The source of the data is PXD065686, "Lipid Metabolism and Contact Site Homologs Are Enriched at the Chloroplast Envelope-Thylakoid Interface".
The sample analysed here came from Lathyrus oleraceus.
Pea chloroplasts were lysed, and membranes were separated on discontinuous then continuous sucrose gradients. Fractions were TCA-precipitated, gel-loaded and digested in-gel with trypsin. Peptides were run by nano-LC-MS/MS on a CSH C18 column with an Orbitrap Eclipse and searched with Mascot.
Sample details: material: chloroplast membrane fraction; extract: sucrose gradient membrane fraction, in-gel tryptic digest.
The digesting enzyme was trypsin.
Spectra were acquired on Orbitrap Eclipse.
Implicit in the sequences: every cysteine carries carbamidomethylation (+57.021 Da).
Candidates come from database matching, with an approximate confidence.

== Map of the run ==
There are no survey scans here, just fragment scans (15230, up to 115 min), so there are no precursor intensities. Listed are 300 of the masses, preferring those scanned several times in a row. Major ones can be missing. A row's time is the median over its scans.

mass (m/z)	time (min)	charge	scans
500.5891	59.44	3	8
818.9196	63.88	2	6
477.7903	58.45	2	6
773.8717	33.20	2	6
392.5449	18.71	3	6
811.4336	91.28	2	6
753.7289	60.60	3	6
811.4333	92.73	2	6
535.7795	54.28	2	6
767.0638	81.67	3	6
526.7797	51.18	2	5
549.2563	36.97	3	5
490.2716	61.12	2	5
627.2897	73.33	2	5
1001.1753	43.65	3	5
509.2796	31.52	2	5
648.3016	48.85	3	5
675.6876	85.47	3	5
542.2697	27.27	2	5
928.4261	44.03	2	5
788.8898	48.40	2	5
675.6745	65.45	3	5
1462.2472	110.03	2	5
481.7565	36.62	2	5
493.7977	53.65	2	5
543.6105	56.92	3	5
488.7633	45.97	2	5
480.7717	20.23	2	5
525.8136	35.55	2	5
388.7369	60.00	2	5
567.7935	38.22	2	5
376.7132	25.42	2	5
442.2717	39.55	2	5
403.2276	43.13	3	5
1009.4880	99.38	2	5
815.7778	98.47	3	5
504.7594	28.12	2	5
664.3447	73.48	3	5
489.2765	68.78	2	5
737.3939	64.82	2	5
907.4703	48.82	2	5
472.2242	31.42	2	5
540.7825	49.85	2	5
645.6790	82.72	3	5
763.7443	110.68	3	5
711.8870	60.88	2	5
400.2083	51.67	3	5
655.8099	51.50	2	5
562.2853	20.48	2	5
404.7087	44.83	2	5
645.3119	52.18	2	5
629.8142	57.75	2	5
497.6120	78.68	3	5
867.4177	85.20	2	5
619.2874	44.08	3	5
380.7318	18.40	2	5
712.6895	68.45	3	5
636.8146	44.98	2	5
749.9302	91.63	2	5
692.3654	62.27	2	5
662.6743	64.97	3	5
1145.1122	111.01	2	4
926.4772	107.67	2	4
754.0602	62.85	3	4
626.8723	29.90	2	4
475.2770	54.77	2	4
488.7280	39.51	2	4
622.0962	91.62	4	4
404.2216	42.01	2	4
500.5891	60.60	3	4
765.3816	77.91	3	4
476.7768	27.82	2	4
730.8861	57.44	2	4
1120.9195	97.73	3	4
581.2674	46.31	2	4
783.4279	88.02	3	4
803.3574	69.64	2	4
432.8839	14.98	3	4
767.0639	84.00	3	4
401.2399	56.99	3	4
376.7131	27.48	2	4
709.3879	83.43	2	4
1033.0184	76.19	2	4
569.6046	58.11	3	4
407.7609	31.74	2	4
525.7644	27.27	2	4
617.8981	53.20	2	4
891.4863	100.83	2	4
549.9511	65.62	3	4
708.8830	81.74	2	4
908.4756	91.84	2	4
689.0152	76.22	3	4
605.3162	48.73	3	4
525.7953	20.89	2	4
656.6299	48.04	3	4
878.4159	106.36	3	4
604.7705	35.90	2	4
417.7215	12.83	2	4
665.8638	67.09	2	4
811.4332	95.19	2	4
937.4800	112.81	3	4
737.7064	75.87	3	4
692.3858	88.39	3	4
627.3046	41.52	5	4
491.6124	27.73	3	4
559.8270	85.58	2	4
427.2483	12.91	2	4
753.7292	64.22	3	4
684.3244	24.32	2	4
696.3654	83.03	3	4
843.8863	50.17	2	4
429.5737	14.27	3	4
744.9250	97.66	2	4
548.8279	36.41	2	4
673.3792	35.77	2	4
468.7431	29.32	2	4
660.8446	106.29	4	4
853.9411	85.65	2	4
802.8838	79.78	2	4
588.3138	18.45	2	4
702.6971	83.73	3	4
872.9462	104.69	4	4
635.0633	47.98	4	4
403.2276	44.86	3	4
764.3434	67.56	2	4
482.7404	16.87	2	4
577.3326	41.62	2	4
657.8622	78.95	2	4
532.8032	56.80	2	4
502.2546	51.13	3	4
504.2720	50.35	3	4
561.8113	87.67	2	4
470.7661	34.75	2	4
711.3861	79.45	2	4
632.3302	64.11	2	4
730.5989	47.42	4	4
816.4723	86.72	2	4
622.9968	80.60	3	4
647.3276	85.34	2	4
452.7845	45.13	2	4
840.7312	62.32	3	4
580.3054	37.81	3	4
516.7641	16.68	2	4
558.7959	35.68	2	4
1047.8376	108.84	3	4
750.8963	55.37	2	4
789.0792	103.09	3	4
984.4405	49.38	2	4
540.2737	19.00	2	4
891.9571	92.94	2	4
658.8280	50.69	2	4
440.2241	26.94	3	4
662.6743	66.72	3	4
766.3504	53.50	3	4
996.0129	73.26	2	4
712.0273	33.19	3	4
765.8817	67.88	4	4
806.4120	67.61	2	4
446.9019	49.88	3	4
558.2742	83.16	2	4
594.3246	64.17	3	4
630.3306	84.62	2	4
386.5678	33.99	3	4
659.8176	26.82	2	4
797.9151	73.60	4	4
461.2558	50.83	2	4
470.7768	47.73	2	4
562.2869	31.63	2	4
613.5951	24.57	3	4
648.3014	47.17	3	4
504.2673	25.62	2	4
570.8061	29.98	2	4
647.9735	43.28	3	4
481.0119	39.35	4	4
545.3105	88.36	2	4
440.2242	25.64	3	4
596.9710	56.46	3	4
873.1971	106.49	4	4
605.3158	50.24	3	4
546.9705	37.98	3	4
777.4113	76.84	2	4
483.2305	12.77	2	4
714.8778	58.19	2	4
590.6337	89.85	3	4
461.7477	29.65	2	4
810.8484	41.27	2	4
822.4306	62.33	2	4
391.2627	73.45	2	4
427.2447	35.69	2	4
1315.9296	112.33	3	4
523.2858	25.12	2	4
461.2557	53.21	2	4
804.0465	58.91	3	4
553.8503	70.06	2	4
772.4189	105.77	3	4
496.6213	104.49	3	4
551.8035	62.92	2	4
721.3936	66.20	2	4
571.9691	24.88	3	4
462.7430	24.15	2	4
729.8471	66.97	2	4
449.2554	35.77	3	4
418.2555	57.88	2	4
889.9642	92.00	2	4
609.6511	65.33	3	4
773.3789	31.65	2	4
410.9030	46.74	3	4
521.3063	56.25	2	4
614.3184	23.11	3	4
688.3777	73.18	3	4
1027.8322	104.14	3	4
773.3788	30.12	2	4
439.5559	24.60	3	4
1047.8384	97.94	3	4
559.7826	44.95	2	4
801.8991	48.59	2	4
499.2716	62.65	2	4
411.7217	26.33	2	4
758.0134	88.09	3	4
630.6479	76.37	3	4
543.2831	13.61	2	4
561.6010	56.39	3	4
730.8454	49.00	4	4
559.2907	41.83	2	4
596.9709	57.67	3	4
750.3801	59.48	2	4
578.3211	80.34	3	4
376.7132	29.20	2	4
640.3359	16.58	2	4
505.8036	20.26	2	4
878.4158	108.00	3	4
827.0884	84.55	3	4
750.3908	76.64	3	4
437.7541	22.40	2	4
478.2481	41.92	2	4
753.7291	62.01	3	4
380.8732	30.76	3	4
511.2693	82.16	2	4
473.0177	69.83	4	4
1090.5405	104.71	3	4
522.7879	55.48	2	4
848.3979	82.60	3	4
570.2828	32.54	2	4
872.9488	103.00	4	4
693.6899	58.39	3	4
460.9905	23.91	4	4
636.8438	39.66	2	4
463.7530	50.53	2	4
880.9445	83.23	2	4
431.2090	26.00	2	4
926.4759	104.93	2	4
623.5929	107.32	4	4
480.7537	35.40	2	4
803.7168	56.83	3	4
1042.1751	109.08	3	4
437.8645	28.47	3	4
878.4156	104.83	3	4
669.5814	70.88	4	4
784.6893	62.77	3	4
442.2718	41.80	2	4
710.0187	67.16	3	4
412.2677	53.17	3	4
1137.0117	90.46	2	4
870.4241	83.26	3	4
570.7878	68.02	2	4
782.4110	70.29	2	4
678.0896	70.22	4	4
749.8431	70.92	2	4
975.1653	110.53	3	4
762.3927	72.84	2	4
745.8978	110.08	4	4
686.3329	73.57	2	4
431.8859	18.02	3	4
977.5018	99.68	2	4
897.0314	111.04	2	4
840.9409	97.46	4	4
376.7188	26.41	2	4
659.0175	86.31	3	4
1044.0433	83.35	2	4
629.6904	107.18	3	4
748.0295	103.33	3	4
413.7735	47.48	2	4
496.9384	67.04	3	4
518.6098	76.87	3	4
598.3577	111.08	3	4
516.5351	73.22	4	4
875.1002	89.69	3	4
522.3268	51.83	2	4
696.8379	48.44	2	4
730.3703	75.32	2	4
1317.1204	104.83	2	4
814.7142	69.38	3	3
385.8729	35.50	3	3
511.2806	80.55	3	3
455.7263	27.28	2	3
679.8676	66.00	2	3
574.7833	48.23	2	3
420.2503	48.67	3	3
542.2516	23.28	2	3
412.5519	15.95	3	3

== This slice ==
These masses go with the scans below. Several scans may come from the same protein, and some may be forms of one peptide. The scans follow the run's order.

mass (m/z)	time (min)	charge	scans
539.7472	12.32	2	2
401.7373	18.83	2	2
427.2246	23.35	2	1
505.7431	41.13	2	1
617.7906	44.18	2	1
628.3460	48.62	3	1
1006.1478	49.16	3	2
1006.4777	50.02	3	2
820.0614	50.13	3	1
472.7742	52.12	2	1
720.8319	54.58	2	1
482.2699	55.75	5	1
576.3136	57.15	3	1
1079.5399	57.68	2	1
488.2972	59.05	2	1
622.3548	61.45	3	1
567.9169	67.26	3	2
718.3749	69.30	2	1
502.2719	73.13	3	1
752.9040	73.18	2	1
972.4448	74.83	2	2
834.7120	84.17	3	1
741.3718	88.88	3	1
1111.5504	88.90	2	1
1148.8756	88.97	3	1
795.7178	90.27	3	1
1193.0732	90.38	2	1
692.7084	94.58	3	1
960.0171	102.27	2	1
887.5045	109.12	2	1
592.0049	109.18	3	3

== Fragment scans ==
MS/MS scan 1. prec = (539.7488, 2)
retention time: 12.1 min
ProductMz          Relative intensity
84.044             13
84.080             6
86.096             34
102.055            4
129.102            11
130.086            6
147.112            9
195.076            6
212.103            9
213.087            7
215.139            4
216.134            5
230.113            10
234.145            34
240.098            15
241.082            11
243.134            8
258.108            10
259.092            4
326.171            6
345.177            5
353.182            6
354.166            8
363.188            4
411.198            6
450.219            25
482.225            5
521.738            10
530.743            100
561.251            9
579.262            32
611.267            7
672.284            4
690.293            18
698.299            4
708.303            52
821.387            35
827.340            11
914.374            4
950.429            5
Peaks accounted for: 147.11 (y1 +K) | 234.15 (y2 +S) | 363.19 (y3 +E) | 450.22 (y4 +S) | 579.26 (y5 +E) | 708.30 (y6 +E) | 821.39 (y7 +I) | 411.20 (y7(2+)) | 950.43 (y8 +E) | 258.11 (b2 +QE) | 129.10 (y1-H2O) | 130.09 (y1-NH3) | 216.13 (y2-H2O) | 345.18 (y3-H2O) | 561.25 (y5-H2O) | 690.29 (y6-H2O) | 240.10 (b2-H2O) | 241.08 (b2-NH3) | 353.18 (b3-H2O) | 354.17 (b3-NH3) | 482.23 (b4-H2O) | 611.27 (b5-H2O) | 698.30 (b6-H2O) | 827.34 (b7-H2O) | 914.37 (b8-H2O) | 230.11 (a2) | 530.74 (prec-H2O(2+)) | 215.14 (int EI-CO) | 243.13 (int EI) | 259.09 (int EE) | 84.04 (imm(E-H2O)) | 84.08 (imm(K-NH3)) | 86.10 (imm(L/I)) | 102.06 (imm(E))
Candidates, best first:
* QEIEESESK [0.99]

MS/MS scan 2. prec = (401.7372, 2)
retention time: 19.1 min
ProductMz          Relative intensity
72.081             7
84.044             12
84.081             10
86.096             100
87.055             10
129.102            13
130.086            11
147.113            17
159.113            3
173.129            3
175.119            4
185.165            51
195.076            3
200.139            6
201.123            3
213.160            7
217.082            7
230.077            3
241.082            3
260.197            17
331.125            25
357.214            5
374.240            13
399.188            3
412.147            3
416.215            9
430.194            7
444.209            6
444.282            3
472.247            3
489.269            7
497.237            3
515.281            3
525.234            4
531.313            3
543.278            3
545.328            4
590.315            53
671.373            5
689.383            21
Peaks accounted for: 147.11 (y1 +K) | 260.20 (y2 +I) | 374.24 (y3 +N) | 489.27 (y4 +D) | 590.32 (y5 +T) | 689.38 (y6 +V) | 213.16 (b2 +IV) | 543.28 (b5 +TDN) | 129.10 (y1-H2O) | 130.09 (y1-NH3) | 357.21 (y3-NH3) | 671.37 (y6-H2O) | 185.17 (a2) | 515.28 (a5) | 173.13 (int VT-CO) | 201.12 (int VT) | 217.08 (int TD) | 230.08 (int DN) | 331.13 (int TDN) | 430.19 (int VTDN) | 444.21 (int TDNI) | 72.08 (imm(V)) | 84.08 (imm(K-NH3)) | 86.10 (imm(L/I)) | 87.06 (imm(N))
Candidates, best first:
* IVTDNIK [0.90]
* KEVDALK [0.05]
Different peptides fit this precursor.

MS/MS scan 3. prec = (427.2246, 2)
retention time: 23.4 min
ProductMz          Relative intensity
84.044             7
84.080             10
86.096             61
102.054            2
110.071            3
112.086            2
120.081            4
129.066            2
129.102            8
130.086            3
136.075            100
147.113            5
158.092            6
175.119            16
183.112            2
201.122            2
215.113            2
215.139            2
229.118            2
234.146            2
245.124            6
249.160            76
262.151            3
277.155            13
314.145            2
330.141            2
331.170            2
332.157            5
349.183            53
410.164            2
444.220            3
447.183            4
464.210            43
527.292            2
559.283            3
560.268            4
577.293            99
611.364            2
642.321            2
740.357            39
Peaks accounted for: 175.12 (y1 +R) | 262.15 (y2 +S) | 349.18 (y3 +S) | 464.21 (y4 +D) | 577.29 (y5 +I) | 740.36 (y6 +Y) | 277.16 (b2 +LY) | 158.09 (y1-NH3) | 245.12 (y2-NH3) | 331.17 (y3-H2O) | 332.16 (y3-NH3) | 447.18 (y4-NH3) | 559.28 (y5-H2O) | 560.27 (y5-NH3) | 249.16 (a2) | 201.12 (int ID-CO) | 229.12 (int ID) | 86.10 (imm(L/I)) | 112.09 (imm(R-NH3)) | 136.08 (imm(Y))
Candidates, best first:
* LYIDSSR [0.99]

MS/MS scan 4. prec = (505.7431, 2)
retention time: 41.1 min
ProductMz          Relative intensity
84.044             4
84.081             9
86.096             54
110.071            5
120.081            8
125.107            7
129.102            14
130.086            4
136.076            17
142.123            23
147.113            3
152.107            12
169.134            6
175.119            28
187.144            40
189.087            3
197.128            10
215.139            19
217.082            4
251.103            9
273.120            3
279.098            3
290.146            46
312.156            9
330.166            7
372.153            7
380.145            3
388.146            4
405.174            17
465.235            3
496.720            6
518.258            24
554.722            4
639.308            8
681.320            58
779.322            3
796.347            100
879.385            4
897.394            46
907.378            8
Peaks accounted for: 175.12 (y1 +R) | 290.15 (y2 +D) | 405.17 (y3 +D) | 518.26 (y4 +L) | 681.32 (y5 +Y) | 796.35 (y6 +D) | 897.39 (y7 +T) | 215.14 (b2 +LT) | 330.17 (b3 +D) | 273.12 (y2-NH3) | 388.15 (y3-NH3) | 779.32 (y6-NH3) | 879.39 (y7-H2O) | 197.13 (b2-H2O) | 312.16 (b3-H2O) | 187.14 (a2) | 189.09 (int TD-CO) | 217.08 (int TD) | 251.10 (int DY-CO) | 279.10 (int DY) | 380.15 (int TDY) | 86.10 (imm(L/I)) | 136.08 (imm(Y))
Candidates, best first:
* LTDYLDDR [0.99]

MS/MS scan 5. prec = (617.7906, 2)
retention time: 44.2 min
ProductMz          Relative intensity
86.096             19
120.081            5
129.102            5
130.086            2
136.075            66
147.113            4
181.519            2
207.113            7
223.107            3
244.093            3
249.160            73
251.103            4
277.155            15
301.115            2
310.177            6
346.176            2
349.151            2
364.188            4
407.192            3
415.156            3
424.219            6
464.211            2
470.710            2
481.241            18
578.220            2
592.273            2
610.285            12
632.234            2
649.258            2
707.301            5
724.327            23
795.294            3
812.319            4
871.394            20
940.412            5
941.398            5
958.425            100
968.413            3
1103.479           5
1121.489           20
Peaks accounted for: 147.11 (y1 +K) | 310.18 (y2 +Y) | 424.22 (y3 +N) | 481.24 (y4 +G) | 610.29 (y5 +E) | 724.33 (y6 +N) | 871.39 (y7 +F) | 958.43 (y8 +S) | 1121.49 (y9 +Y) | 277.16 (b2 +IY) | 364.19 (b3 +S) | 129.10 (y1-H2O) | 130.09 (y1-NH3) | 407.19 (y3-NH3) | 464.21 (y4-NH3) | 592.27 (y5-H2O) | 707.30 (y6-NH3) | 940.41 (y8-H2O) | 941.40 (y8-NH3) | 470.71 (y8-H2O(2+)) | 1103.48 (y9-H2O) | 346.18 (b3-H2O) | 249.16 (a2) | 223.11 (int YS-CO) | 244.09 (int NE) | 251.10 (int YS) | 301.12 (int NEG) | 349.15 (int SFN) | 415.16 (int NEGN) | 86.10 (imm(L/I)) | 120.08 (imm(F)) | 136.08 (imm(Y))
Candidates, best first:
* IYSFNEGNYK [0.99]

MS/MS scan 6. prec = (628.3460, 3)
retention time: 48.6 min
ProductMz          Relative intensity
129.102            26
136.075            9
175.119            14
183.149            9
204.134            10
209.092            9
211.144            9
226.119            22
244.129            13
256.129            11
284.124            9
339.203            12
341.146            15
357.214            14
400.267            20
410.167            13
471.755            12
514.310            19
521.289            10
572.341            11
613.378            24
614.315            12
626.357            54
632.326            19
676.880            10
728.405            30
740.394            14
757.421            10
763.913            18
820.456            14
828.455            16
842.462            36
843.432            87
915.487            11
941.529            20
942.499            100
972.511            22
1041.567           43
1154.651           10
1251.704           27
Peaks accounted for: 175.12 (y1 +R) | 400.27 (y3 +PK) | 514.31 (y4 +N) | 613.38 (y5 +V) | 728.41 (y6 +D) | 843.43 (y7 +D) | 942.50 (y8 +V) | 471.76 (y8(2+)) | 1041.57 (y9 +V) | 521.29 (y9(2+)) | 1154.65 (y10 +L) | 1251.70 (y11 +P) | 626.36 (y11(2+)) | 676.88 (y12(2+) +T) | 763.91 (y14(2+) +SS) | 820.46 (y15(2+) +L) | 244.13 (b2 +DK) | 357.21 (b3 +L) | 632.33 (b6 +SST) | 842.46 (b8 +PL) | 941.53 (b9 +V) | 226.12 (b2-H2O) | 339.20 (b3-H2O) | 614.32 (b6-H2O) | 183.15 (int PL-CO) | 211.14 (int PL)
Candidates, best first:
* DKLSSTPLVVDDVNPKR [0.99]

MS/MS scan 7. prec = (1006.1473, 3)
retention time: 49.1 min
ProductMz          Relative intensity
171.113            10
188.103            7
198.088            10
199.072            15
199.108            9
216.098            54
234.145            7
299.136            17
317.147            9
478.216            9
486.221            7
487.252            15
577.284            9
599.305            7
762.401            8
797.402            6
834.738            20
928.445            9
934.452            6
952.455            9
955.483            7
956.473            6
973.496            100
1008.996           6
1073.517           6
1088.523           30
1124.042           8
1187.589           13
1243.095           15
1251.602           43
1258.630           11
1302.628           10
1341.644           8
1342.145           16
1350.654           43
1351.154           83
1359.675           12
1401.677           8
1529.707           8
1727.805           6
Peaks accounted for: 234.15 (y2 +SK) | 478.22 (y4 +DE) | 577.28 (y5 +V) | 762.40 (y7 +GK) | 973.50 (y9 +PN) | 487.25 (y9(2+)) | 1088.52 (y10 +D) | 1187.59 (y11 +V) | 1258.63 (y12 +A) | 1359.68 (y13 +T) | 952.46 (y18(2+)) | 1009.00 (y19(2+) +I) | 1073.52 (y20(2+) +E) | 1124.04 (y21(2+) +T) | 1251.60 (y24(2+) +PSA) | 1350.65 (y26(2+) +PT) | 934.45 (y27(3+) +T) | 216.10 (b2 +NT) | 317.15 (b3 +T) | 1529.71 (b15) | 955.48 (y9-H2O) | 956.47 (y9-NH3) | 1243.10 (y24-NH3(2+)) | 1342.15 (y26-NH3(2+)) | 198.09 (b2-H2O) | 199.07 (b2-NH3) | 299.14 (b3-H2O) | 188.10 (a2) | 171.11 (int AV) | 199.11 (int TP) | 486.22 (int PSATE) | 599.31 (int PSATEI) | 1351.15 (y26(2+) 13C)
Candidates, best first:
* NTTPTPSATEITNNSQTAVDPNGKVDESK [0.99]

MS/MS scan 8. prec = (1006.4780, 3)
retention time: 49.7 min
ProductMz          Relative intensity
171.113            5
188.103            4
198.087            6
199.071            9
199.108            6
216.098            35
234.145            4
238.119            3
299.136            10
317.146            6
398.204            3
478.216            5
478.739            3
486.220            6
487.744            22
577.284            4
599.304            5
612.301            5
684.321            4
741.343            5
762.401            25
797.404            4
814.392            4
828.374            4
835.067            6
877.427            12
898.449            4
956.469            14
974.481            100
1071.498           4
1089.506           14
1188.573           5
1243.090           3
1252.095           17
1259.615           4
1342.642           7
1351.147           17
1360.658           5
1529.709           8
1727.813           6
Relative to scan 7, this peptide measures about 0.99 Da heavier. Shared peaks include that scan's b2, b3, b15, y2, y4, y5 and y7. Shifted by that mass, divided by the ion's charge: scan 7's y9 to 974.48, y9(2+) to 487.74, y10 to 1089.51, y11 to 1188.57, y12 to 1259.62.
Peaks accounted for: 234.15 (y2 +SK) | 478.22 (y4 +DE) | 577.28 (y5 +V) | 762.40 (y7 +GK) | 877.43 (y8 +N[+0.9840]) | 974.48 (y9 +P) | 487.74 (y9(2+)) | 1089.51 (y10 +D) | 1188.57 (y11 +V) | 1259.62 (y12 +A) | 1360.66 (y13 +T) | 1252.10 (y24(2+)) | 1351.15 (y26(2+) +PT) | 216.10 (b2 +NT) | 317.15 (b3 +T) | 612.30 (b6 +PTP) | 1529.71 (b15) | 956.47 (y9-H2O) | 478.74 (y9-H2O(2+)) | 1071.50 (y10-H2O) | 1342.64 (y13-H2O) | 1243.09 (y24-H2O(2+)) | 198.09 (b2-H2O) | 199.07 (b2-NH3) | 299.14 (b3-H2O) | 188.10 (a2) | 171.11 (int AV) | 199.11 (int TP) | 398.20 (int PN[+0.9840]GK) | 486.22 (int PSATE) | 599.30 (int PSATEI)
Candidates, best first:
* NTTPTPSATEITNNSQTAVDPN[+0.9840]GKVDESK [0.99]

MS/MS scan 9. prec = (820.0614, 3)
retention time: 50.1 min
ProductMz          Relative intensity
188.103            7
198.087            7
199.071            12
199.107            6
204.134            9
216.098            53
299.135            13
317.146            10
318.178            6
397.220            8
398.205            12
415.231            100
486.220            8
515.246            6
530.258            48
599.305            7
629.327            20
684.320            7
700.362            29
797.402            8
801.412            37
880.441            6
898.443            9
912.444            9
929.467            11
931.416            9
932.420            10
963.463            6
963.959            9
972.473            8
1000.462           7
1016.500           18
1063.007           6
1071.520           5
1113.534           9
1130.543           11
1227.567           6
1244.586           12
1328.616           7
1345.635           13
Against scan 7, the neutral mass is about 558.26 Da lighter. The peaks in common include that scan's b2 and b3. Shifted by that mass: scan 7's y9 to 415.23 (y4 here), y10 to 530.26 (y5 here), y11 to 629.33 (y6 here), y12 to 700.36 (y7 here), y13 to 801.41 (y8 here).
Peaks accounted for: 204.13 (y2 +GK) | 318.18 (y3 +N) | 415.23 (y4 +P) | 530.26 (y5 +D) | 629.33 (y6 +V) | 700.36 (y7 +A) | 801.41 (y8 +T) | 929.47 (y9 +Q) | 1016.50 (y10 +S) | 1130.54 (y11 +N) | 1244.59 (y12 +N) | 1345.64 (y13 +T) | 972.47 (y19(2+)) | 1071.52 (y21(2+) +PT) | 216.10 (b2 +NT) | 317.15 (b3 +T) | 515.25 (b5 +PT) | 1000.46 (b10) | 1113.53 (b11 +I) | 397.22 (y4-H2O) | 398.21 (y4-NH3) | 912.44 (y9-NH3) | 1227.57 (y12-NH3) | 963.46 (y19-H2O(2+)) | 963.96 (y19-NH3(2+)) | 1063.01 (y21-NH3(2+)) | 198.09 (b2-H2O) | 199.07 (b2-NH3) | 299.14 (b3-H2O) | 188.10 (a2) | 199.11 (int TP) | 486.22 (int PSATE) | 599.31 (int PSATEI)
Candidates, best first:
* NTTPTPSATEITNNSQTAVDPNGK [0.99]

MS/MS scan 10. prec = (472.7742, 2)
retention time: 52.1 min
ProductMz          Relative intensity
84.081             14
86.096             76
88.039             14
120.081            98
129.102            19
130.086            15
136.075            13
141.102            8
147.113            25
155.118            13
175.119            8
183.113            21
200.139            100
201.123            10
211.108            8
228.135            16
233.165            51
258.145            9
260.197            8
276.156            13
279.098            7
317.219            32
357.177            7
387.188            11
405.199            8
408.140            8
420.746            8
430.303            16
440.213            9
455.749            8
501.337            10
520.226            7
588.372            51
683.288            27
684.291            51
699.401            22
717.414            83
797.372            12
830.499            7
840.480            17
Peaks accounted for: 147.11 (y1 +K) | 260.20 (y2 +I) | 317.22 (y3 +G) | 430.30 (y4 +I) | 501.34 (y5 +A) | 588.37 (y6 +S) | 717.41 (y7 +E) | 830.50 (y8 +L) | 228.14 (b2 +NL) | 357.18 (b3 +E) | 129.10 (y1-H2O) | 130.09 (y1-NH3) | 699.40 (y7-H2O) | 211.11 (b2-NH3) | 200.14 (a2) | 84.08 (imm(K-NH3)) | 86.10 (imm(L/I))
Candidates, best first:
* NLESAIGIK [0.99]

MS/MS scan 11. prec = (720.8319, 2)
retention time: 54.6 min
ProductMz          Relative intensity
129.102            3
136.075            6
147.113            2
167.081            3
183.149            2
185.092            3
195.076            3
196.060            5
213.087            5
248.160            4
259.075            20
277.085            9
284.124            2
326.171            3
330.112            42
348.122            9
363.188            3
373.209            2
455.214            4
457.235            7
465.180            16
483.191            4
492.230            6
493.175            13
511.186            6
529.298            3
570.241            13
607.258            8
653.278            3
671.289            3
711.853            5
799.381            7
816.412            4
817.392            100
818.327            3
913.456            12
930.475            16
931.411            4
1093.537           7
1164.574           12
Peaks accounted for: 147.11 (y1 +K) | 248.16 (y2 +T) | 363.19 (y3 +D) | 492.23 (y4 +E) | 607.26 (y5 +D) | 817.39 (y7 +PL) | 930.48 (y8 +I) | 1093.54 (y9 +Y) | 1164.57 (y10 +A) | 277.09 (b2 +EM[+15.9949]) | 348.12 (b3 +A) | 511.19 (b4 +Y) | 129.10 (y1-H2O) | 799.38 (y7-H2O) | 913.46 (y8-NH3) | 213.09 (b2-CH4SO) | 259.08 (b2-H2O) | 284.12 (b3-CH4SO) | 330.11 (b3-H2O) | 493.18 (b4-H2O) | 483.19 (a4) | 326.17 (int PLD) | 455.21 (int PLDE) | 570.24 (int PLDED) | 671.29 (int PLDEDT) | 136.08 (imm(Y))
Candidates, best first:
* EM[+15.9949]AYIPLDEDTK [0.99]

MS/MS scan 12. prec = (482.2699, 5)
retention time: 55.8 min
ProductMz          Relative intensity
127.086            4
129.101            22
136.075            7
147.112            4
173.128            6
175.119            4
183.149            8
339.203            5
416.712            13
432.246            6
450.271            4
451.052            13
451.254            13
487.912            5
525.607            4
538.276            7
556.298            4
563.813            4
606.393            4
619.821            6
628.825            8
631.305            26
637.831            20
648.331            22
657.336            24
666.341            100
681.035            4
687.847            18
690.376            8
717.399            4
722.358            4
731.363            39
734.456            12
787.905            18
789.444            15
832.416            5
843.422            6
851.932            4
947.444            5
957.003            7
Peaks accounted for: 147.11 (y1 +K) | 432.25 (y4 +PST) | 832.42 (y7 +DRE) | 416.71 (y7(2+)) | 947.44 (y8 +D) | 538.28 (y9(2+) +K) | 631.31 (y11(2+) +GE) | 687.85 (y12(2+) +L) | 731.36 (y13(2+) +S) | 487.91 (y13(3+)) | 787.91 (y14(2+) +I) | 525.61 (y14(3+)) | 851.93 (y15(2+) +Q) | 957.00 (y17(2+) +PL) | 681.04 (y18(3+) +K) | 451.05 (y20(5+) +PL) | 722.36 (y13-H2O(2+)) | 843.42 (y15-NH3(2+)) | 129.10 (a2) | 339.20 (int PLQ) | 451.25 (y20(5+) 13C)
Candidates, best first:
* VGPLKPLQISLGEKDDREPSTK [0.99]

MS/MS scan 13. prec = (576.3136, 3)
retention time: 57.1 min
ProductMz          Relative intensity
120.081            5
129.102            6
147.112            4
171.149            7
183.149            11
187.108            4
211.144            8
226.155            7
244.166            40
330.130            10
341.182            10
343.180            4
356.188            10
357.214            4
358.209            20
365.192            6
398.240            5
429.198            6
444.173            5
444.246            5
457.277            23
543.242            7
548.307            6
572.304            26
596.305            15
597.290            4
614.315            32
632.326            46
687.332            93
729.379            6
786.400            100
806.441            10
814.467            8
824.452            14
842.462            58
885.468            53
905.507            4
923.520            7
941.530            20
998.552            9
Compared with scan 6, the neutral mass is about 156.10 Da lighter. Shared peaks include that scan's b3, b6, b8 and b9. Shifted by that mass: that scan's y3 to 244.17 (y2 here), y4 to 358.21 (y3 here), y5 to 457.28 (y4 here), y6 to 572.30 (y5 here), y7 to 687.33 (y6 here).
Peaks accounted for: 147.11 (y1 +K) | 244.17 (y2 +P) | 358.21 (y3 +N) | 457.28 (y4 +V) | 572.30 (y5 +D) | 687.33 (y6 +D) | 786.40 (y7 +V) | 885.47 (y8 +V) | 998.55 (y9 +L) | 548.31 (y10(2+) +P) | 357.21 (b3 +DKL) | 444.25 (b4 +S) | 632.33 (b6 +ST) | 729.38 (b7 +P) | 365.19 (b7(2+)) | 842.46 (b8 +L) | 941.53 (b9 +V) | 129.10 (y1-H2O) | 226.16 (y2-H2O) | 341.18 (y3-NH3) | 614.32 (b6-H2O) | 356.19 (b7-H2O(2+)) | 824.45 (b8-H2O) | 923.52 (b9-H2O) | 814.47 (a8) | 183.15 (int PL-CO) | 211.14 (int PL) | 330.13 (int VDD) | 429.20 (int VVDD) | 444.17 (int DDVN)
Candidates, best first:
* DKLSSTPLVVDDVNPK [0.99]

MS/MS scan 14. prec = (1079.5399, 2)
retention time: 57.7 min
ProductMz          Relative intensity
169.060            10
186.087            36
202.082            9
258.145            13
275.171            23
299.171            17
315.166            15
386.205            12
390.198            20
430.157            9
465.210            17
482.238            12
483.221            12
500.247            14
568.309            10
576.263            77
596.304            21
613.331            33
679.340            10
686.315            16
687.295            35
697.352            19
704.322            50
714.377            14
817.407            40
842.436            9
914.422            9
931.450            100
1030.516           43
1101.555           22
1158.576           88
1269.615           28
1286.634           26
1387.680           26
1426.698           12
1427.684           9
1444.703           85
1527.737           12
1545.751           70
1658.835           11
Peaks accounted for: 275.17 (y2 +QK) | 390.20 (y3 +D) | 576.26 (y5 +GE) | 704.32 (y6 +Q) | 817.41 (y7 +I) | 931.45 (y8 +N) | 1030.52 (y9 +V) | 1101.56 (y10 +A) | 1158.58 (y11 +G) | 1286.63 (y12 +Q) | 1387.68 (y13 +T) | 1444.70 (y14 +G) | 1545.75 (y15 +T) | 1658.84 (y16 +L) | 186.09 (b2 +AN) | 299.17 (b3 +I) | 386.21 (b4 +S) | 500.25 (b5 +N) | 613.33 (b6 +L) | 714.38 (b7 +T) | 258.15 (y2-NH3) | 686.32 (y6-H2O) | 687.30 (y6-NH3) | 914.42 (y8-NH3) | 1269.62 (y12-NH3) | 1426.70 (y14-H2O) | 1427.68 (y14-NH3) | 1527.74 (y15-H2O) | 169.06 (b2-NH3) | 482.24 (b5-H2O) | 483.22 (b5-NH3) | 596.30 (b6-NH3) | 697.35 (b7-NH3) | 202.08 (int SN) | 315.17 (int NIS) | 430.16 (int QGED)
Candidates, best first:
* ANISNLTGTQGAVNIQGEDQK [0.99]

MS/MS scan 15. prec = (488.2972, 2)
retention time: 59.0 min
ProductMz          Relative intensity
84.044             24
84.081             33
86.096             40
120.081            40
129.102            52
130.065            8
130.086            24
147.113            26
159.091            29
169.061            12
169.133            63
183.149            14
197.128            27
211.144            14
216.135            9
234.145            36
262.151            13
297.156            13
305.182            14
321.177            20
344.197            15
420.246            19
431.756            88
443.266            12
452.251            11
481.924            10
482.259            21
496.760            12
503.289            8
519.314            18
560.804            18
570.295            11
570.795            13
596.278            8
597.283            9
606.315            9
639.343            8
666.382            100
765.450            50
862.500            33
Peaks accounted for: 147.11 (y1 +K) | 234.15 (y2 +S) | 321.18 (y3 +S) | 420.25 (y4 +V) | 519.31 (y5 +V) | 666.38 (y6 +F) | 765.45 (y7 +V) | 862.50 (y8 +P) | 431.76 (y8(2+)) | 211.14 (b2 +IP) | 129.10 (y1-H2O) | 130.09 (y1-NH3) | 216.14 (y2-H2O) | 183.15 (a2) | 169.13 (int PV-CO) | 197.13 (int PV) | 344.20 (int PVF) | 443.27 (int PVFV) | 84.08 (imm(K-NH3)) | 86.10 (imm(L/I)) | 120.08 (imm(F))
Candidates, best first:
* IPVFVVSSK [0.99]

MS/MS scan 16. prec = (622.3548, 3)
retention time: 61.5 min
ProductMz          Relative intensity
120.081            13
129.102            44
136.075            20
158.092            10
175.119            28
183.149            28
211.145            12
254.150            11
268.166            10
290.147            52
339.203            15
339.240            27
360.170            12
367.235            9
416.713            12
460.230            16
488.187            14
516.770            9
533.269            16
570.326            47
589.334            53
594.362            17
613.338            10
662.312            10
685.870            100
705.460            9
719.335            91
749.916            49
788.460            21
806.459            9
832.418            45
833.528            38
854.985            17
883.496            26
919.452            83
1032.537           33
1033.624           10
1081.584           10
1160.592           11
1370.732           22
Against scan 12, the neutral mass is about 542.27 Da lighter. Moved by the same mass, divided by the ion's charge: scan 12's y7 to 290.15 (y2 here), y11(2+) to 360.17 (y6(2+) here), y12(2+) to 416.71 (y7(2+) here), y13(2+) to 460.23 (y8(2+) here), y14(2+) to 516.77 (y9(2+) here).
Peaks accounted for: 175.12 (y1 +R) | 290.15 (y2 +D) | 533.27 (y4 +KD) | 662.31 (y5 +E) | 719.34 (y6 +G) | 360.17 (y6(2+)) | 832.42 (y7 +L) | 416.71 (y7(2+)) | 919.45 (y8 +S) | 460.23 (y8(2+)) | 1032.54 (y9 +I) | 516.77 (y9(2+)) | 1160.59 (y10 +Q) | 1370.73 (y12 +PL) | 685.87 (y12(2+)) | 749.92 (y13(2+) +K) | 806.46 (y14(2+) +L) | 854.99 (y15(2+) +P) | 570.33 (y15(3+)) | 883.50 (y16(2+) +G) | 589.33 (y16(3+)) | 254.15 (b3 +VGP) | 367.24 (b4 +L) | 705.46 (b7 +KPL) | 833.53 (b8 +Q) | 788.46 (b15(2+)) | 158.09 (y1-NH3) | 129.10 (a2) | 339.24 (a4) | 183.15 (int PL-CO) | 211.15 (int PL) | 268.17 (int GPL) | 339.20 (int PLQ)
Candidates, best first:
* VGPLKPLQISLGEKDDR [0.99]

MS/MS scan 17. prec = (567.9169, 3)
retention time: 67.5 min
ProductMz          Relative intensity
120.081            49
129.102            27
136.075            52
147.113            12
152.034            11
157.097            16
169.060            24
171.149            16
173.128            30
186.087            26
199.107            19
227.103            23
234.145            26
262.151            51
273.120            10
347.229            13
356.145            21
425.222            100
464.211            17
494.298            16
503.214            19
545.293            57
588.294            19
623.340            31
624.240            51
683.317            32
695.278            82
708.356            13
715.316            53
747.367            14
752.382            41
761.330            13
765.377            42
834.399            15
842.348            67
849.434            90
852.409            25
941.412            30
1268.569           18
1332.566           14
Peaks accounted for: 262.15 (y2 +SR) | 464.21 (y4 +SD) | 624.24 (y5 +C) | 695.28 (y6 +A) | 842.35 (y7 +F) | 941.41 (y8 +V) | 1332.57 (y11 +PFM[+15.9949]) | 715.32 (y12(2+) +P) | 186.09 (b2 +GQ) | 273.12 (b3 +S) | 761.33 (b7) | 1268.57 (y11-CH4SO) | 683.32 (y12-CH4SO(2+)) | 169.06 (b2-NH3) | 120.08 (imm(F))
Candidates, best first:
* GQSPPFM[+15.9949]VFACSDSR [0.99]

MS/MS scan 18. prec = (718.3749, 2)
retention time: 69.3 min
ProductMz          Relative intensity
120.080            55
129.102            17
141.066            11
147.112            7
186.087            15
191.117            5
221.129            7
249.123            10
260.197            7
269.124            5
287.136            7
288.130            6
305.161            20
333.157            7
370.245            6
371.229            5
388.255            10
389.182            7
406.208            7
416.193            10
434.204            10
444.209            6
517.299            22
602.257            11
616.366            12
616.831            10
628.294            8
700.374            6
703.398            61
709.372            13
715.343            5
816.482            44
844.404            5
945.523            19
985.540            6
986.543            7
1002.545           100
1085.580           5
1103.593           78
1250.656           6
Peaks accounted for: 147.11 (y1 +K) | 260.20 (y2 +L) | 388.26 (y3 +Q) | 517.30 (y4 +E) | 616.37 (y5 +V) | 703.40 (y6 +S) | 816.48 (y7 +I) | 945.52 (y8 +E) | 1002.55 (y9 +G) | 1103.59 (y10 +T) | 1250.66 (y11 +F) | 186.09 (b3 +GGA) | 333.16 (b4 +F) | 434.20 (b5 +T) | 129.10 (y1-H2O) | 370.25 (y3-H2O) | 371.23 (y3-NH3) | 1085.58 (y10-H2O) | 616.83 (y11-H2O(2+)) | 416.19 (b5-H2O) | 602.26 (b7-H2O) | 715.34 (b8-H2O) | 305.16 (a4) | 406.21 (a5) | 709.37 (prec-H2O(2+)) | 221.13 (int FT-CO) | 249.12 (int FT) | 444.21 (int SVEQ) | 120.08 (imm(F))
Candidates, best first:
* GGAFTGEISVEQLK [0.99]

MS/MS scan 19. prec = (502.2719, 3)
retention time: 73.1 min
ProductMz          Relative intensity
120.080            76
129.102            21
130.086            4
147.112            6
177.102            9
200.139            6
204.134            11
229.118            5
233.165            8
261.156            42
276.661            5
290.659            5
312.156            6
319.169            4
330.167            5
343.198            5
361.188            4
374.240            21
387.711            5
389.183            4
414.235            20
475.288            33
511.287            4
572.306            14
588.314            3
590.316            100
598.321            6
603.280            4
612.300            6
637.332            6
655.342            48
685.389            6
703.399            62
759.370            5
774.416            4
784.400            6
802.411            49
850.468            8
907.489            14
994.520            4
Peaks accounted for: 147.11 (y1 +K) | 204.13 (y2 +G) | 261.16 (y3 +G) | 374.24 (y4 +L) | 475.29 (y5 +T) | 590.32 (y6 +D) | 703.40 (y7 +L) | 850.47 (y8 +F) | 907.49 (y9 +G) | 994.52 (y10 +S) | 200.14 (b2 +AK) | 414.24 (b4 +VD) | 511.29 (b5 +P) | 598.32 (b6 +S) | 655.34 (b7 +G) | 802.41 (b8 +F) | 129.10 (y1-H2O) | 130.09 (y1-NH3) | 572.31 (y6-H2O) | 685.39 (y7-H2O) | 343.20 (y7-H2O(2+)) | 290.66 (b6-H2O(2+)) | 637.33 (b7-H2O) | 319.17 (b7-H2O(2+)) | 784.40 (b8-H2O) | 774.42 (a8) | 229.12 (int LD) | 312.16 (int VDP) | 330.17 (int LDT) | 389.18 (int PSGF) | 120.08 (imm(F))
Candidates, best first:
* AKVDPSGFLDTLGGK [0.99]

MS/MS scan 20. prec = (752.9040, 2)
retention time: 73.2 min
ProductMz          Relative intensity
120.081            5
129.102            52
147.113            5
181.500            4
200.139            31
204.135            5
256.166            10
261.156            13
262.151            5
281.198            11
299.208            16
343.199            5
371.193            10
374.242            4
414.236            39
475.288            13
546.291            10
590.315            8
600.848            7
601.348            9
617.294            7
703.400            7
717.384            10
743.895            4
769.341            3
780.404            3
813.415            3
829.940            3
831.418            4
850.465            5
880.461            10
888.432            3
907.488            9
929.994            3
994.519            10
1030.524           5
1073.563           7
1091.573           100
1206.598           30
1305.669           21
Same neutral mass as scan 19, in a different charge state and at about the same time. Shared peaks include that scan's y3, y4, y5, y6, y7, y8, y9 and y10.
Peaks accounted for: 147.11 (y1 +K) | 204.14 (y2 +G) | 261.16 (y3 +G) | 374.24 (y4 +L) | 475.29 (y5 +T) | 590.32 (y6 +D) | 703.40 (y7 +L) | 850.47 (y8 +F) | 907.49 (y9 +G) | 994.52 (y10 +S) | 1091.57 (y11 +P) | 546.29 (y11(2+)) | 1206.60 (y12 +D) | 1305.67 (y13 +V) | 717.38 (y14(2+) +K) | 200.14 (b2 +AK) | 299.21 (b3 +V) | 414.24 (b4 +D) | 1030.52 (b10) | 129.10 (y1-H2O) | 343.20 (y7-H2O(2+)) | 1073.56 (y11-H2O) | 281.20 (b3-H2O) | 743.90 (prec-H2O(2+)) | 617.29 (int PSGFLD) | 120.08 (imm(F))
Candidates, best first:
* AKVDPSGFLDTLGGK [0.99]

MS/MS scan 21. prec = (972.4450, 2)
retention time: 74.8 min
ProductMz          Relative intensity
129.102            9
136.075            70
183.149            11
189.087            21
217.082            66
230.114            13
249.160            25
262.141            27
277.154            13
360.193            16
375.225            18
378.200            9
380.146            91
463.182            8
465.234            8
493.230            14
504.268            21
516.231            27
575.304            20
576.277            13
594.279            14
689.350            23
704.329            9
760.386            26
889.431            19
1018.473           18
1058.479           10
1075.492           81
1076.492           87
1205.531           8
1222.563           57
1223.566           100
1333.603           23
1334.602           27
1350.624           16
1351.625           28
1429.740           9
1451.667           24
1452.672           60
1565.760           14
Peaks accounted for: 262.14 (y2 +DK) | 375.23 (y3 +I) | 504.27 (y4 +E) | 575.30 (y5 +A) | 689.35 (y6 +N) | 760.39 (y7 +A) | 889.43 (y8 +E) | 1018.47 (y9 +E) | 1075.49 (y10 +G) | 1222.56 (y11 +F) | 1350.62 (y12 +Q) | 1451.67 (y13 +T) | 217.08 (b2 +SE) | 380.15 (b3 +Y) | 493.23 (b4 +L) | 594.28 (b5 +T) | 129.10 (y1-H2O) | 1205.53 (y11-NH3) | 1333.60 (y12-NH3) | 704.33 (b6-H2O) | 189.09 (a2) | 465.23 (a4) | 230.11 (int TQ) | 249.16 (int YL-CO) | 277.15 (int YL) | 463.18 (int FGEE) | 136.08 (imm(Y)) | 1076.49 (y10 13C) | 1334.60 (y12-NH3 13C)
Candidates, best first:
* SEYLTQFGEEANAEIDK [0.99]

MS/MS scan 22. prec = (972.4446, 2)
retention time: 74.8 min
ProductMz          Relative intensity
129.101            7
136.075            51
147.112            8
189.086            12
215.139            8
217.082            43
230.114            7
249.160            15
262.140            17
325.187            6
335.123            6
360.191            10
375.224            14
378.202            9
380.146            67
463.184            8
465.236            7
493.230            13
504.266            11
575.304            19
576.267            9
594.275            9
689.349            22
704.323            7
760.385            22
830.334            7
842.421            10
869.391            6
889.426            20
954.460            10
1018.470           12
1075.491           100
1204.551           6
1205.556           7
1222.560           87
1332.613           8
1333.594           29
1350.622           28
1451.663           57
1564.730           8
The same precursor as scan 21 and at about the same time. Shared peaks include scan 21's y6, y7, y8, y9, y10, y11, y12 and y13.
Peaks accounted for: 147.11 (y1 +K) | 262.14 (y2 +D) | 375.22 (y3 +I) | 504.27 (y4 +E) | 575.30 (y5 +A) | 689.35 (y6 +N) | 760.39 (y7 +A) | 889.43 (y8 +E) | 1018.47 (y9 +E) | 1075.49 (y10 +G) | 1222.56 (y11 +F) | 1350.62 (y12 +Q) | 1451.66 (y13 +T) | 217.08 (b2 +SE) | 380.15 (b3 +Y) | 493.23 (b4 +L) | 594.28 (b5 +T) | 129.10 (y1-H2O) | 1204.55 (y11-H2O) | 1332.61 (y12-H2O) | 1333.59 (y12-NH3) | 576.27 (b5-H2O) | 704.32 (b6-H2O) | 189.09 (a2) | 465.24 (a4) | 215.14 (int LT) | 230.11 (int TQ) | 360.19 (int YLT-H2O) | 378.20 (int YLT) | 463.18 (int FGEE) | 136.08 (imm(Y)) | 1205.56 (y11-H2O 13C)
Candidates, best first:
* SEYLTQFGEEANAEIDK [0.99]

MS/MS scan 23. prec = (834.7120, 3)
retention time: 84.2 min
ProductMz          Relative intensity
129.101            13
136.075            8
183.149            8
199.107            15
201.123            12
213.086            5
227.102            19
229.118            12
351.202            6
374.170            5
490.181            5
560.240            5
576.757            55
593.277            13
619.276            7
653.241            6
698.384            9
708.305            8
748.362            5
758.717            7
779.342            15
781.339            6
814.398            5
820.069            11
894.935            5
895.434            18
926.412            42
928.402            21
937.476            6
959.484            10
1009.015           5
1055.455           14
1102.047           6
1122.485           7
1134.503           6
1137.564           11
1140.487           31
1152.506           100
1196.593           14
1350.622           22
Peaks accounted for: 593.28 (y5) | 708.31 (y6 +D) | 779.34 (y7 +A) | 926.41 (y8 +F) | 1055.46 (y9 +E) | 1152.51 (y10 +P) | 576.76 (y10(2+)) | 490.18 (b5) | 653.24 (b6 +Y) | 781.34 (b7 +K) | 928.40 (b8 +F) | 1140.49 (b10 +PD) | 619.28 (b11(2+) +P) | 1350.62 (b12 +I) | 129.10 (y1-H2O) | 1134.50 (y10-H2O) | 1122.49 (b10-H2O) | 199.11 (int PE-CO) | 213.09 (int PD) | 227.10 (int PE) | 374.17 (int PEF) | 560.24 (int PEFAD) | 136.08 (imm(Y))
Candidates, best first:
* ASDSEYKFPDPIPEFADSETEK [0.99]

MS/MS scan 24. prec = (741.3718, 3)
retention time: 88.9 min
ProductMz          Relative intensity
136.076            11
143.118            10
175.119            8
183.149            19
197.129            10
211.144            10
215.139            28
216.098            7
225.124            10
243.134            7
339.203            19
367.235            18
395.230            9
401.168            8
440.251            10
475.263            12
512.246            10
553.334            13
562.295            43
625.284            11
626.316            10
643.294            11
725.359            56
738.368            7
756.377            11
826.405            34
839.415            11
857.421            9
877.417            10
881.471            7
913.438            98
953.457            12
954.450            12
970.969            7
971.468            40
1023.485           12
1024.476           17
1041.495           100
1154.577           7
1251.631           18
Peaks accounted for: 175.12 (y1 +R) | 475.26 (y4 +SNV) | 562.30 (y5 +S) | 725.36 (y6 +Y) | 826.41 (y7 +T) | 913.44 (y8 +S) | 1041.50 (y9 +Q) | 1154.58 (y10 +L) | 1251.63 (y11 +P) | 626.32 (y11(2+)) | 243.13 (b2 +EI) | 643.29 (b6) | 756.38 (b7 +I) | 857.42 (b8 +T) | 971.47 (b9 +N) | 1023.49 (y9-H2O) | 1024.48 (y9-NH3) | 512.25 (y9-H2O(2+)) | 225.12 (b2-H2O) | 395.23 (b4-H2O) | 625.28 (b6-H2O) | 738.37 (b7-H2O) | 839.42 (b8-H2O) | 953.46 (b9-H2O) | 954.45 (b9-NH3) | 215.14 (a2) | 183.15 (int PL-CO) | 211.14 (int PL) | 216.10 (int TN) | 339.20 (int PLQ) | 401.17 (int GIDD) | 136.08 (imm(Y))
Candidates, best first:
* EIGIDDITNPLQSTYSSNVR [0.99]

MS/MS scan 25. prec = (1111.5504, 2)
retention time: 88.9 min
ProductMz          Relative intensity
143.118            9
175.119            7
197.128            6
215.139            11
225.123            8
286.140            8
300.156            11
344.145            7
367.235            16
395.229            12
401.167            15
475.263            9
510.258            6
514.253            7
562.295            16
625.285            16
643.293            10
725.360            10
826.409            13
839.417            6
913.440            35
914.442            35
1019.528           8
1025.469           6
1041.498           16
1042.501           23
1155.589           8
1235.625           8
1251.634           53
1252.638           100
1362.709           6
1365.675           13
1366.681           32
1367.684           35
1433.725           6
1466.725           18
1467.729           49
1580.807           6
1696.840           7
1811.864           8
Same neutral mass as scan 24, in a different charge state and at about the same time. The peaks in common include scan 24's y1, y4, y5, y6, y7, y8, y9 and y11.
Peaks accounted for: 175.12 (y1 +R) | 475.26 (y4 +SNV) | 562.30 (y5 +S) | 725.36 (y6 +Y) | 826.41 (y7 +T) | 913.44 (y8 +S) | 1041.50 (y9 +Q) | 1251.63 (y11 +PL) | 1365.68 (y12 +N) | 1466.73 (y13 +T) | 300.16 (b3 +EIG) | 643.29 (b6 +IDD) | 225.12 (b2-H2O) | 395.23 (b4-H2O) | 510.26 (b5-H2O) | 625.29 (b6-H2O) | 839.42 (b8-H2O) | 215.14 (a2) | 286.14 (int GID) | 344.15 (int IDD) | 401.17 (int GIDD) | 914.44 (y8 13C)
Candidates, best first:
* EIGIDDITNPLQSTYSSNVR [0.99]

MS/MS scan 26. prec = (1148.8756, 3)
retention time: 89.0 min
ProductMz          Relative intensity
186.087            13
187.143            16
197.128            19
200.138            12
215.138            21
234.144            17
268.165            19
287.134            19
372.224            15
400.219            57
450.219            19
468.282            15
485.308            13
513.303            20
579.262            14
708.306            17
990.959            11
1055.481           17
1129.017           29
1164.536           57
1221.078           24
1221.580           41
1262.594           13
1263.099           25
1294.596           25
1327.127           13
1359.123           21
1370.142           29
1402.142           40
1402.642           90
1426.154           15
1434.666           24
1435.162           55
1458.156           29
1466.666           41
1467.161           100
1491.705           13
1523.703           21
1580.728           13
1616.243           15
Relative to scan 1, this peptide measures about 2366.12 Da heavier. Recurring here: that scan's y2, y4, y5 and y6.
Peaks accounted for: 234.14 (y2 +SK) | 450.22 (y4 +SE) | 579.26 (y5 +E) | 708.31 (y6 +E) | 990.96 (y16(2+)) | 1055.48 (y17(2+) +E) | 1129.02 (y18(2+) +F) | 1164.54 (y19(2+) +A) | 1221.08 (y20(2+) +I) | 1294.60 (y21(2+) +M[+15.9949]) | 1402.14 (y23(2+) +SQ) | 1466.67 (y24(2+) +E) | 215.14 (b2 +IT) | 400.22 (b4 +AN) | 513.30 (b5 +I) | 1262.59 (y21-CH4SO(2+)) | 1370.14 (y23-CH4SO(2+)) | 1434.67 (y24-CH4SO(2+)) | 1458.16 (y24-NH3(2+)) | 197.13 (b2-H2O) | 268.17 (b3-H2O) | 187.14 (a2) | 372.22 (a4) | 485.31 (a5) | 186.09 (int AN) | 287.13 (int TAN) | 1221.58 (y20(2+) 13C) | 1263.10 (y21-CH4SO(2+) 13C) | 1402.64 (y23(2+) 13C) | 1435.16 (y24-CH4SO(2+) 13C) | 1467.16 (y24(2+) 13C)
Candidates, best first:
* ITANIESQM[+15.9949]IAFEEFNELNRQEIEESESK [0.99]

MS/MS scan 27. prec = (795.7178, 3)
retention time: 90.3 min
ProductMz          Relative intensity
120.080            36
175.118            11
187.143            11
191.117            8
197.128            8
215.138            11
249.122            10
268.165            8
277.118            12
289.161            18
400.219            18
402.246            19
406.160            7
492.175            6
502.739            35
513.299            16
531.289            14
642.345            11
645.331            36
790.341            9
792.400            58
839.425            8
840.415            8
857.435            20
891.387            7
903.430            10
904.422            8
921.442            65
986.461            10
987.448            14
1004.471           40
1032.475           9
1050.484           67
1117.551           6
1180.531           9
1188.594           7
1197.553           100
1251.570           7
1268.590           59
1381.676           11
Compared with scan 26, the neutral mass is about 1059.47 Da lighter. Shared peaks include scan 26's b2, b4 and b5.
Peaks accounted for: 175.12 (y1 +R) | 289.16 (y2 +N) | 402.25 (y3 +L) | 531.29 (y4 +E) | 645.33 (y5 +N) | 792.40 (y6 +F) | 921.44 (y7 +E) | 1050.48 (y8 +E) | 1197.55 (y9 +F) | 1268.59 (y10 +A) | 1381.68 (y11 +I) | 215.14 (b2 +IT) | 400.22 (b4 +AN) | 513.30 (b5 +I) | 642.35 (b6 +E) | 857.44 (b8 +SQ) | 1004.47 (b9 +M[+15.9949]) | 1117.55 (b10 +I) | 1188.59 (b11 +A) | 903.43 (y7-H2O) | 904.42 (y7-NH3) | 1032.48 (y8-H2O) | 1180.53 (y9-NH3) | 1251.57 (y10-NH3) | 197.13 (b2-H2O) | 268.17 (b3-H2O) | 839.43 (b8-H2O) | 840.42 (b8-NH3) | 986.46 (b9-H2O) | 987.45 (b9-NH3) | 187.14 (a2) | 249.12 (int FE-CO) | 277.12 (int FE) | 406.16 (int FEE) | 492.18 (int ESQM[+15.9949]) | 120.08 (imm(F))
Candidates, best first:
* ITANIESQM[+15.9949]IAFEEFNELNR [0.99]

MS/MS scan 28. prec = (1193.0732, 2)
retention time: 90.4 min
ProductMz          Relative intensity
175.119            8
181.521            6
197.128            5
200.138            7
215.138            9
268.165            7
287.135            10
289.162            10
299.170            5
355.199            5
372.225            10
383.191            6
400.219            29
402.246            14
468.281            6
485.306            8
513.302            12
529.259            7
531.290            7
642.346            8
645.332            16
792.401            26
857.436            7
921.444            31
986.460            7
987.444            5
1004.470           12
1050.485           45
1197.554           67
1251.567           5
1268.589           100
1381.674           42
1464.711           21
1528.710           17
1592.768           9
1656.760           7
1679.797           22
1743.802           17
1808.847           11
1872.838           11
The same neutral mass as scan 27, in a different charge state and at about the same time. The peaks in common include scan 27's y4, y5, y6, y7, y8, y9, y10 and y11.
Peaks accounted for: 175.12 (y1 +R) | 289.16 (y2 +N) | 402.25 (y3 +L) | 531.29 (y4 +E) | 645.33 (y5 +N) | 792.40 (y6 +F) | 921.44 (y7 +E) | 1050.49 (y8 +E) | 1197.55 (y9 +F) | 1268.59 (y10 +A) | 1381.67 (y11 +I) | 1528.71 (y12 +M[+15.9949]) | 1656.76 (y13 +Q) | 1743.80 (y14 +S) | 1872.84 (y15 +E) | 215.14 (b2 +IT) | 400.22 (b4 +AN) | 513.30 (b5 +I) | 642.35 (b6 +E) | 857.44 (b8 +SQ) | 1004.47 (b9 +M[+15.9949]) | 1464.71 (b13) | 1251.57 (y10-NH3) | 1592.77 (y13-CH4SO) | 1679.80 (y14-CH4SO) | 1808.85 (y15-CH4SO) | 197.13 (b2-H2O) | 268.17 (b3-H2O) | 383.19 (b4-NH3) | 986.46 (b9-H2O) | 987.44 (b9-NH3) | 372.23 (a4) | 485.31 (a5) | 287.14 (int TAN) | 299.17 (int ANI)
Candidates, best first:
* ITANIESQM[+15.9949]IAFEEFNELNR [0.99]

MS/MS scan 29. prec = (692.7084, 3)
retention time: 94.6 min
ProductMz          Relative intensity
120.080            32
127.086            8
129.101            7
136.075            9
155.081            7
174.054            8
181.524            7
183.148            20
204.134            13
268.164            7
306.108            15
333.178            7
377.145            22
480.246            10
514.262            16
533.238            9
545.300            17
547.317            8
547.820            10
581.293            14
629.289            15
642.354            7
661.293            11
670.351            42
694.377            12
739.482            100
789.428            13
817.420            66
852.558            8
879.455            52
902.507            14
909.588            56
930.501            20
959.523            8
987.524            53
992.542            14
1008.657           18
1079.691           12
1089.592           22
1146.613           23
Peaks accounted for: 204.13 (y2 +GK) | 333.18 (y3 +E) | 480.25 (y4 +F) | 581.29 (y5 +T) | 694.38 (y6 +L) | 879.46 (y8 +GQ) | 992.54 (y9 +I) | 1089.59 (y10 +P) | 545.30 (y10(2+)) | 1146.61 (y11 +G) | 514.26 (b4) | 670.35 (b6 +GV) | 817.42 (b7 +F) | 930.50 (b8 +L) | 987.52 (b9 +G) | 129.10 (y1-H2O) | 127.09 (b2-NH3(2+)) | 642.35 (a6) | 789.43 (a7) | 902.51 (a8) | 155.08 (int GP) | 268.16 (int LGP) | 120.08 (imm(F))
Candidates, best first:
* RIEN[+0.9840]GVFLGPIGQLTFEGK [0.95]

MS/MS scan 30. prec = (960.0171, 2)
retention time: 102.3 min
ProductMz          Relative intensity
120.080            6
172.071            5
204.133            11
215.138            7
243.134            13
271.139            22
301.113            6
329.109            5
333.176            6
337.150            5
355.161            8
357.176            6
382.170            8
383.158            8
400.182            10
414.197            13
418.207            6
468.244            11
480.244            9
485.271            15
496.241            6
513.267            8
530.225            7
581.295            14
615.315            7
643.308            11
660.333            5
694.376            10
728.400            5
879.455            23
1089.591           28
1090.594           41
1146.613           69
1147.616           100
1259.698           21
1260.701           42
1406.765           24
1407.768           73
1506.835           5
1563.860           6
Relative to scan 29, this peptide measures about 157.08 Da lighter. The peaks in common include that scan's y2, y3, y4, y5, y6, y8, y10 and y11. Shifted by that mass: scan 29's b4 to 357.18 (b3 here), b6 to 513.27 (b5 here), b7 to 660.33 (b6 here).
Peaks accounted for: 204.13 (y2 +GK) | 333.18 (y3 +E) | 480.24 (y4 +F) | 581.30 (y5 +T) | 694.38 (y6 +L) | 879.46 (y8 +GQ) | 1089.59 (y10 +PI) | 1146.61 (y11 +G) | 1259.70 (y12 +L) | 1406.77 (y13 +F) | 243.13 (b2 +IE) | 357.18 (b3 +N) | 414.20 (b4 +G) | 513.27 (b5 +V) | 660.33 (b6 +F) | 496.24 (b5-NH3) | 643.31 (b6-NH3) | 215.14 (a2) | 485.27 (a5) | 172.07 (int NG) | 271.14 (int NGV) | 301.11 (int ENG) | 400.18 (int ENGV) | 418.21 (int NGVF) | 120.08 (imm(F))
Candidates, best first:
* IENGVFLGPIGQLTFEGK [0.99]

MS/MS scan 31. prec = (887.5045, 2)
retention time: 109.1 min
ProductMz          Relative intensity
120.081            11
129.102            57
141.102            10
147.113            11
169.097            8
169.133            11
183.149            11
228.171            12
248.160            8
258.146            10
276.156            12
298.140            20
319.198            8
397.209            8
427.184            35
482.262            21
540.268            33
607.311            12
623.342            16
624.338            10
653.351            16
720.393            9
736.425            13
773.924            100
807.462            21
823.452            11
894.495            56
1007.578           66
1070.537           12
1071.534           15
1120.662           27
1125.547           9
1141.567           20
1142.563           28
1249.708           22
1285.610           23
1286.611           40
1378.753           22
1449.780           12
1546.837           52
Peaks accounted for: 147.11 (y1 +K) | 276.16 (y2 +E) | 623.34 (y5 +SFI) | 736.43 (y6 +L) | 807.46 (y7 +A) | 894.50 (y8 +S) | 1007.58 (y9 +L) | 1120.66 (y10 +I) | 1249.71 (y11 +E) | 1378.75 (y12 +E) | 1449.78 (y13 +A) | 1546.84 (y14 +P) | 773.92 (y14(2+)) | 823.45 (y15(2+) +V) | 228.17 (b2 +KV) | 129.10 (y1-H2O) | 258.15 (y2-H2O) | 141.10 (int PA-CO) | 169.10 (int PA) | 298.14 (int PAE) | 397.21 (int VPAE) | 427.18 (int PAEE) | 540.27 (int PAEEI) | 653.35 (int PAEEIL) | 120.08 (imm(F))
Candidates, best first:
* KVPAEEILSALSFIEK [0.99]

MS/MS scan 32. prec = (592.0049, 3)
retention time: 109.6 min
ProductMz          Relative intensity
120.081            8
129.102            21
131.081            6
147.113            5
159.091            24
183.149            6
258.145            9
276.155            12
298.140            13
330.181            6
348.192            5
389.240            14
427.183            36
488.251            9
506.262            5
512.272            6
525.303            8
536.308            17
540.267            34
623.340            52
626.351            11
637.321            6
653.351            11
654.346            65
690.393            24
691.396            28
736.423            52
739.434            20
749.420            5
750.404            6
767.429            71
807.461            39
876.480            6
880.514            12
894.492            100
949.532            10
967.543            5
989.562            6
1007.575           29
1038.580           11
Same neutral mass as scan 31, at another charge. Shared peaks include scan 31's y1, y2, y5, y6, y7, y8 and y9.
Peaks accounted for: 147.11 (y1 +K) | 276.16 (y2 +E) | 389.24 (y3 +I) | 536.31 (y4 +F) | 623.34 (y5 +S) | 736.42 (y6 +L) | 807.46 (y7 +A) | 894.49 (y8 +S) | 1007.58 (y9 +L) | 525.30 (b5) | 654.35 (b6 +E) | 767.43 (b7 +I) | 880.51 (b8 +L) | 967.54 (b9 +S) | 1038.58 (b10 +A) | 129.10 (y1-H2O) | 258.15 (y2-H2O) | 876.48 (y8-H2O) | 989.56 (y9-H2O) | 637.32 (b6-NH3) | 749.42 (b7-H2O) | 750.40 (b7-NH3) | 949.53 (b9-H2O) | 626.35 (a6) | 739.43 (a7) | 298.14 (int PAE) | 330.18 (int LSF-H2O) | 348.19 (int LSF) | 427.18 (int PAEE) | 540.27 (int PAEEI) | 653.35 (int PAEEIL) | 120.08 (imm(F))
Candidates, best first:
* KVPAEEILSALSFIEK [0.99]

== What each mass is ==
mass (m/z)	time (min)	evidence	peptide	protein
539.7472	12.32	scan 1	QEIEESESK	Transmembrane protein (A0A9D4VZ21)
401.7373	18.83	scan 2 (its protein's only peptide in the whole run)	IVTDNIK	Sodium/proton antiporter 1 (A0A9D5AAD9) (rests on one peptide)
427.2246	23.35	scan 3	LYIDSSR	L-dopachrome isomerase (A0A9D5APV6)
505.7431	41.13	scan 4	LTDYLDDR	Transmembrane protein (A0A9D4VZ21)
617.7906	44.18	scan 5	IYSFNEGNYK	FBP
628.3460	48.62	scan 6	DKLSSTPLVVDDVNPKR	Uncharacterized protein (A0A9D4ZU21)
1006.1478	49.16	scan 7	NTTPTPSATEITNNSQTAVDPNGKVDESK	TATB
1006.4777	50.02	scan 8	NTTPTPSATEITNNSQTAVDPN[+0.9840]GKVDESK	TATB
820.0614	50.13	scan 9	NTTPTPSATEITNNSQTAVDPNGK	TATB
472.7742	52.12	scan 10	NLESAIGIK	Phosphatidylglycerophosphatase (A0A9D5AG22)
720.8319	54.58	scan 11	EM[+15.9949]AYIPLDEDTK	ADP,ATP carrier protein (A0A9D4W1I7)
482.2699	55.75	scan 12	VGPLKPLQISLGEKDDREPSTK	Uncharacterized protein (A0A9D4ZU21)
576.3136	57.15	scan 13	DKLSSTPLVVDDVNPK	Uncharacterized protein (A0A9D4ZU21)
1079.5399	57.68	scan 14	ANISNLTGTQGAVNIQGEDQK	FBP
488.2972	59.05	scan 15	IPVFVVSSK	AB hydrolase-1 domain-containing protein (A0A9D4X8V8)
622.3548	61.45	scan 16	VGPLKPLQISLGEKDDR	Uncharacterized protein (A0A9D4ZU21)
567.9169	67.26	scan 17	GQSPPFM[+15.9949]VFACSDSR	Carbonic anhydrase, chloroplastic (P17067)
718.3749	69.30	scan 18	GGAFTGEISVEQLK	Triosephosphate isomerase, chloroplastic (A0A9D5B0R7)
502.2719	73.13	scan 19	AKVDPSGFLDTLGGK	Uncharacterized protein (A0A9D4ZU21)
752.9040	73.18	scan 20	AKVDPSGFLDTLGGK	Uncharacterized protein (A0A9D4ZU21)
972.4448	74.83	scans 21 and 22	SEYLTQFGEEANAEIDK	Transmembrane protein (A0A9D4VZ21)
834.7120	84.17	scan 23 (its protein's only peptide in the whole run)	ASDSEYKFPDPIPEFADSETEK	Protein PLASTID REDOX INSENSITIVE 2, chloroplastic (A0A9D4XG83) (rests on one peptide)
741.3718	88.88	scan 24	EIGIDDITNPLQSTYSSNVR	TATB
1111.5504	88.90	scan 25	EIGIDDITNPLQSTYSSNVR	TATB
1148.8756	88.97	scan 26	ITANIESQM[+15.9949]IAFEEFNELNRQEIEESESK	Transmembrane protein (A0A9D4VZ21)
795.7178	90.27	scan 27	ITANIESQM[+15.9949]IAFEEFNELNR	Transmembrane protein (A0A9D4VZ21)
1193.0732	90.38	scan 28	ITANIESQM[+15.9949]IAFEEFNELNR	Transmembrane protein (A0A9D4VZ21)
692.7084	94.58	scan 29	RIEN[+0.9840]GVFLGPIGQLTFEGK	Uncharacterized protein (A0A9D4ZU21)
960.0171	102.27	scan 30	IENGVFLGPIGQLTFEGK	Uncharacterized protein (A0A9D4ZU21)
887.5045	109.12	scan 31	KVPAEEILSALSFIEK	Uncharacterized protein (A0A9D4ZU21)
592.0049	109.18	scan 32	KVPAEEILSALSFIEK	Uncharacterized protein (A0A9D4ZU21)

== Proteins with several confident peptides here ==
- Scans 1, 4, 21, 22, 26, 27 and 28: 5 peptides of Transmembrane protein (KIW84_076746, A0A9D4VZ21). These scans cover residues 86-110 and 126-154 of its 268 residues.
- Scans 5 and 14: 2 peptides of Fructose-1,6-bisphosphatase, chloroplastic (FBP, P46275). These scans cover residues 109-129 and 283-292 of its 407 residues.
- Scans 6, 12, 13, 16, 19, 20, 29, 30, 31 and 32: 8 peptides of Uncharacterized protein (KIW84_070139, A0A9D4ZU21). These scans cover residues 61-77, 94-124, 161-179 and 198-219 of its 253 residues.
- Scans 7, 8, 9, 24 and 25: 3 peptides of Sec-independent protein translocase protein TATB, chloroplastic (TATB, Q94G16). These scans cover residues 148-196 of its 261 residues.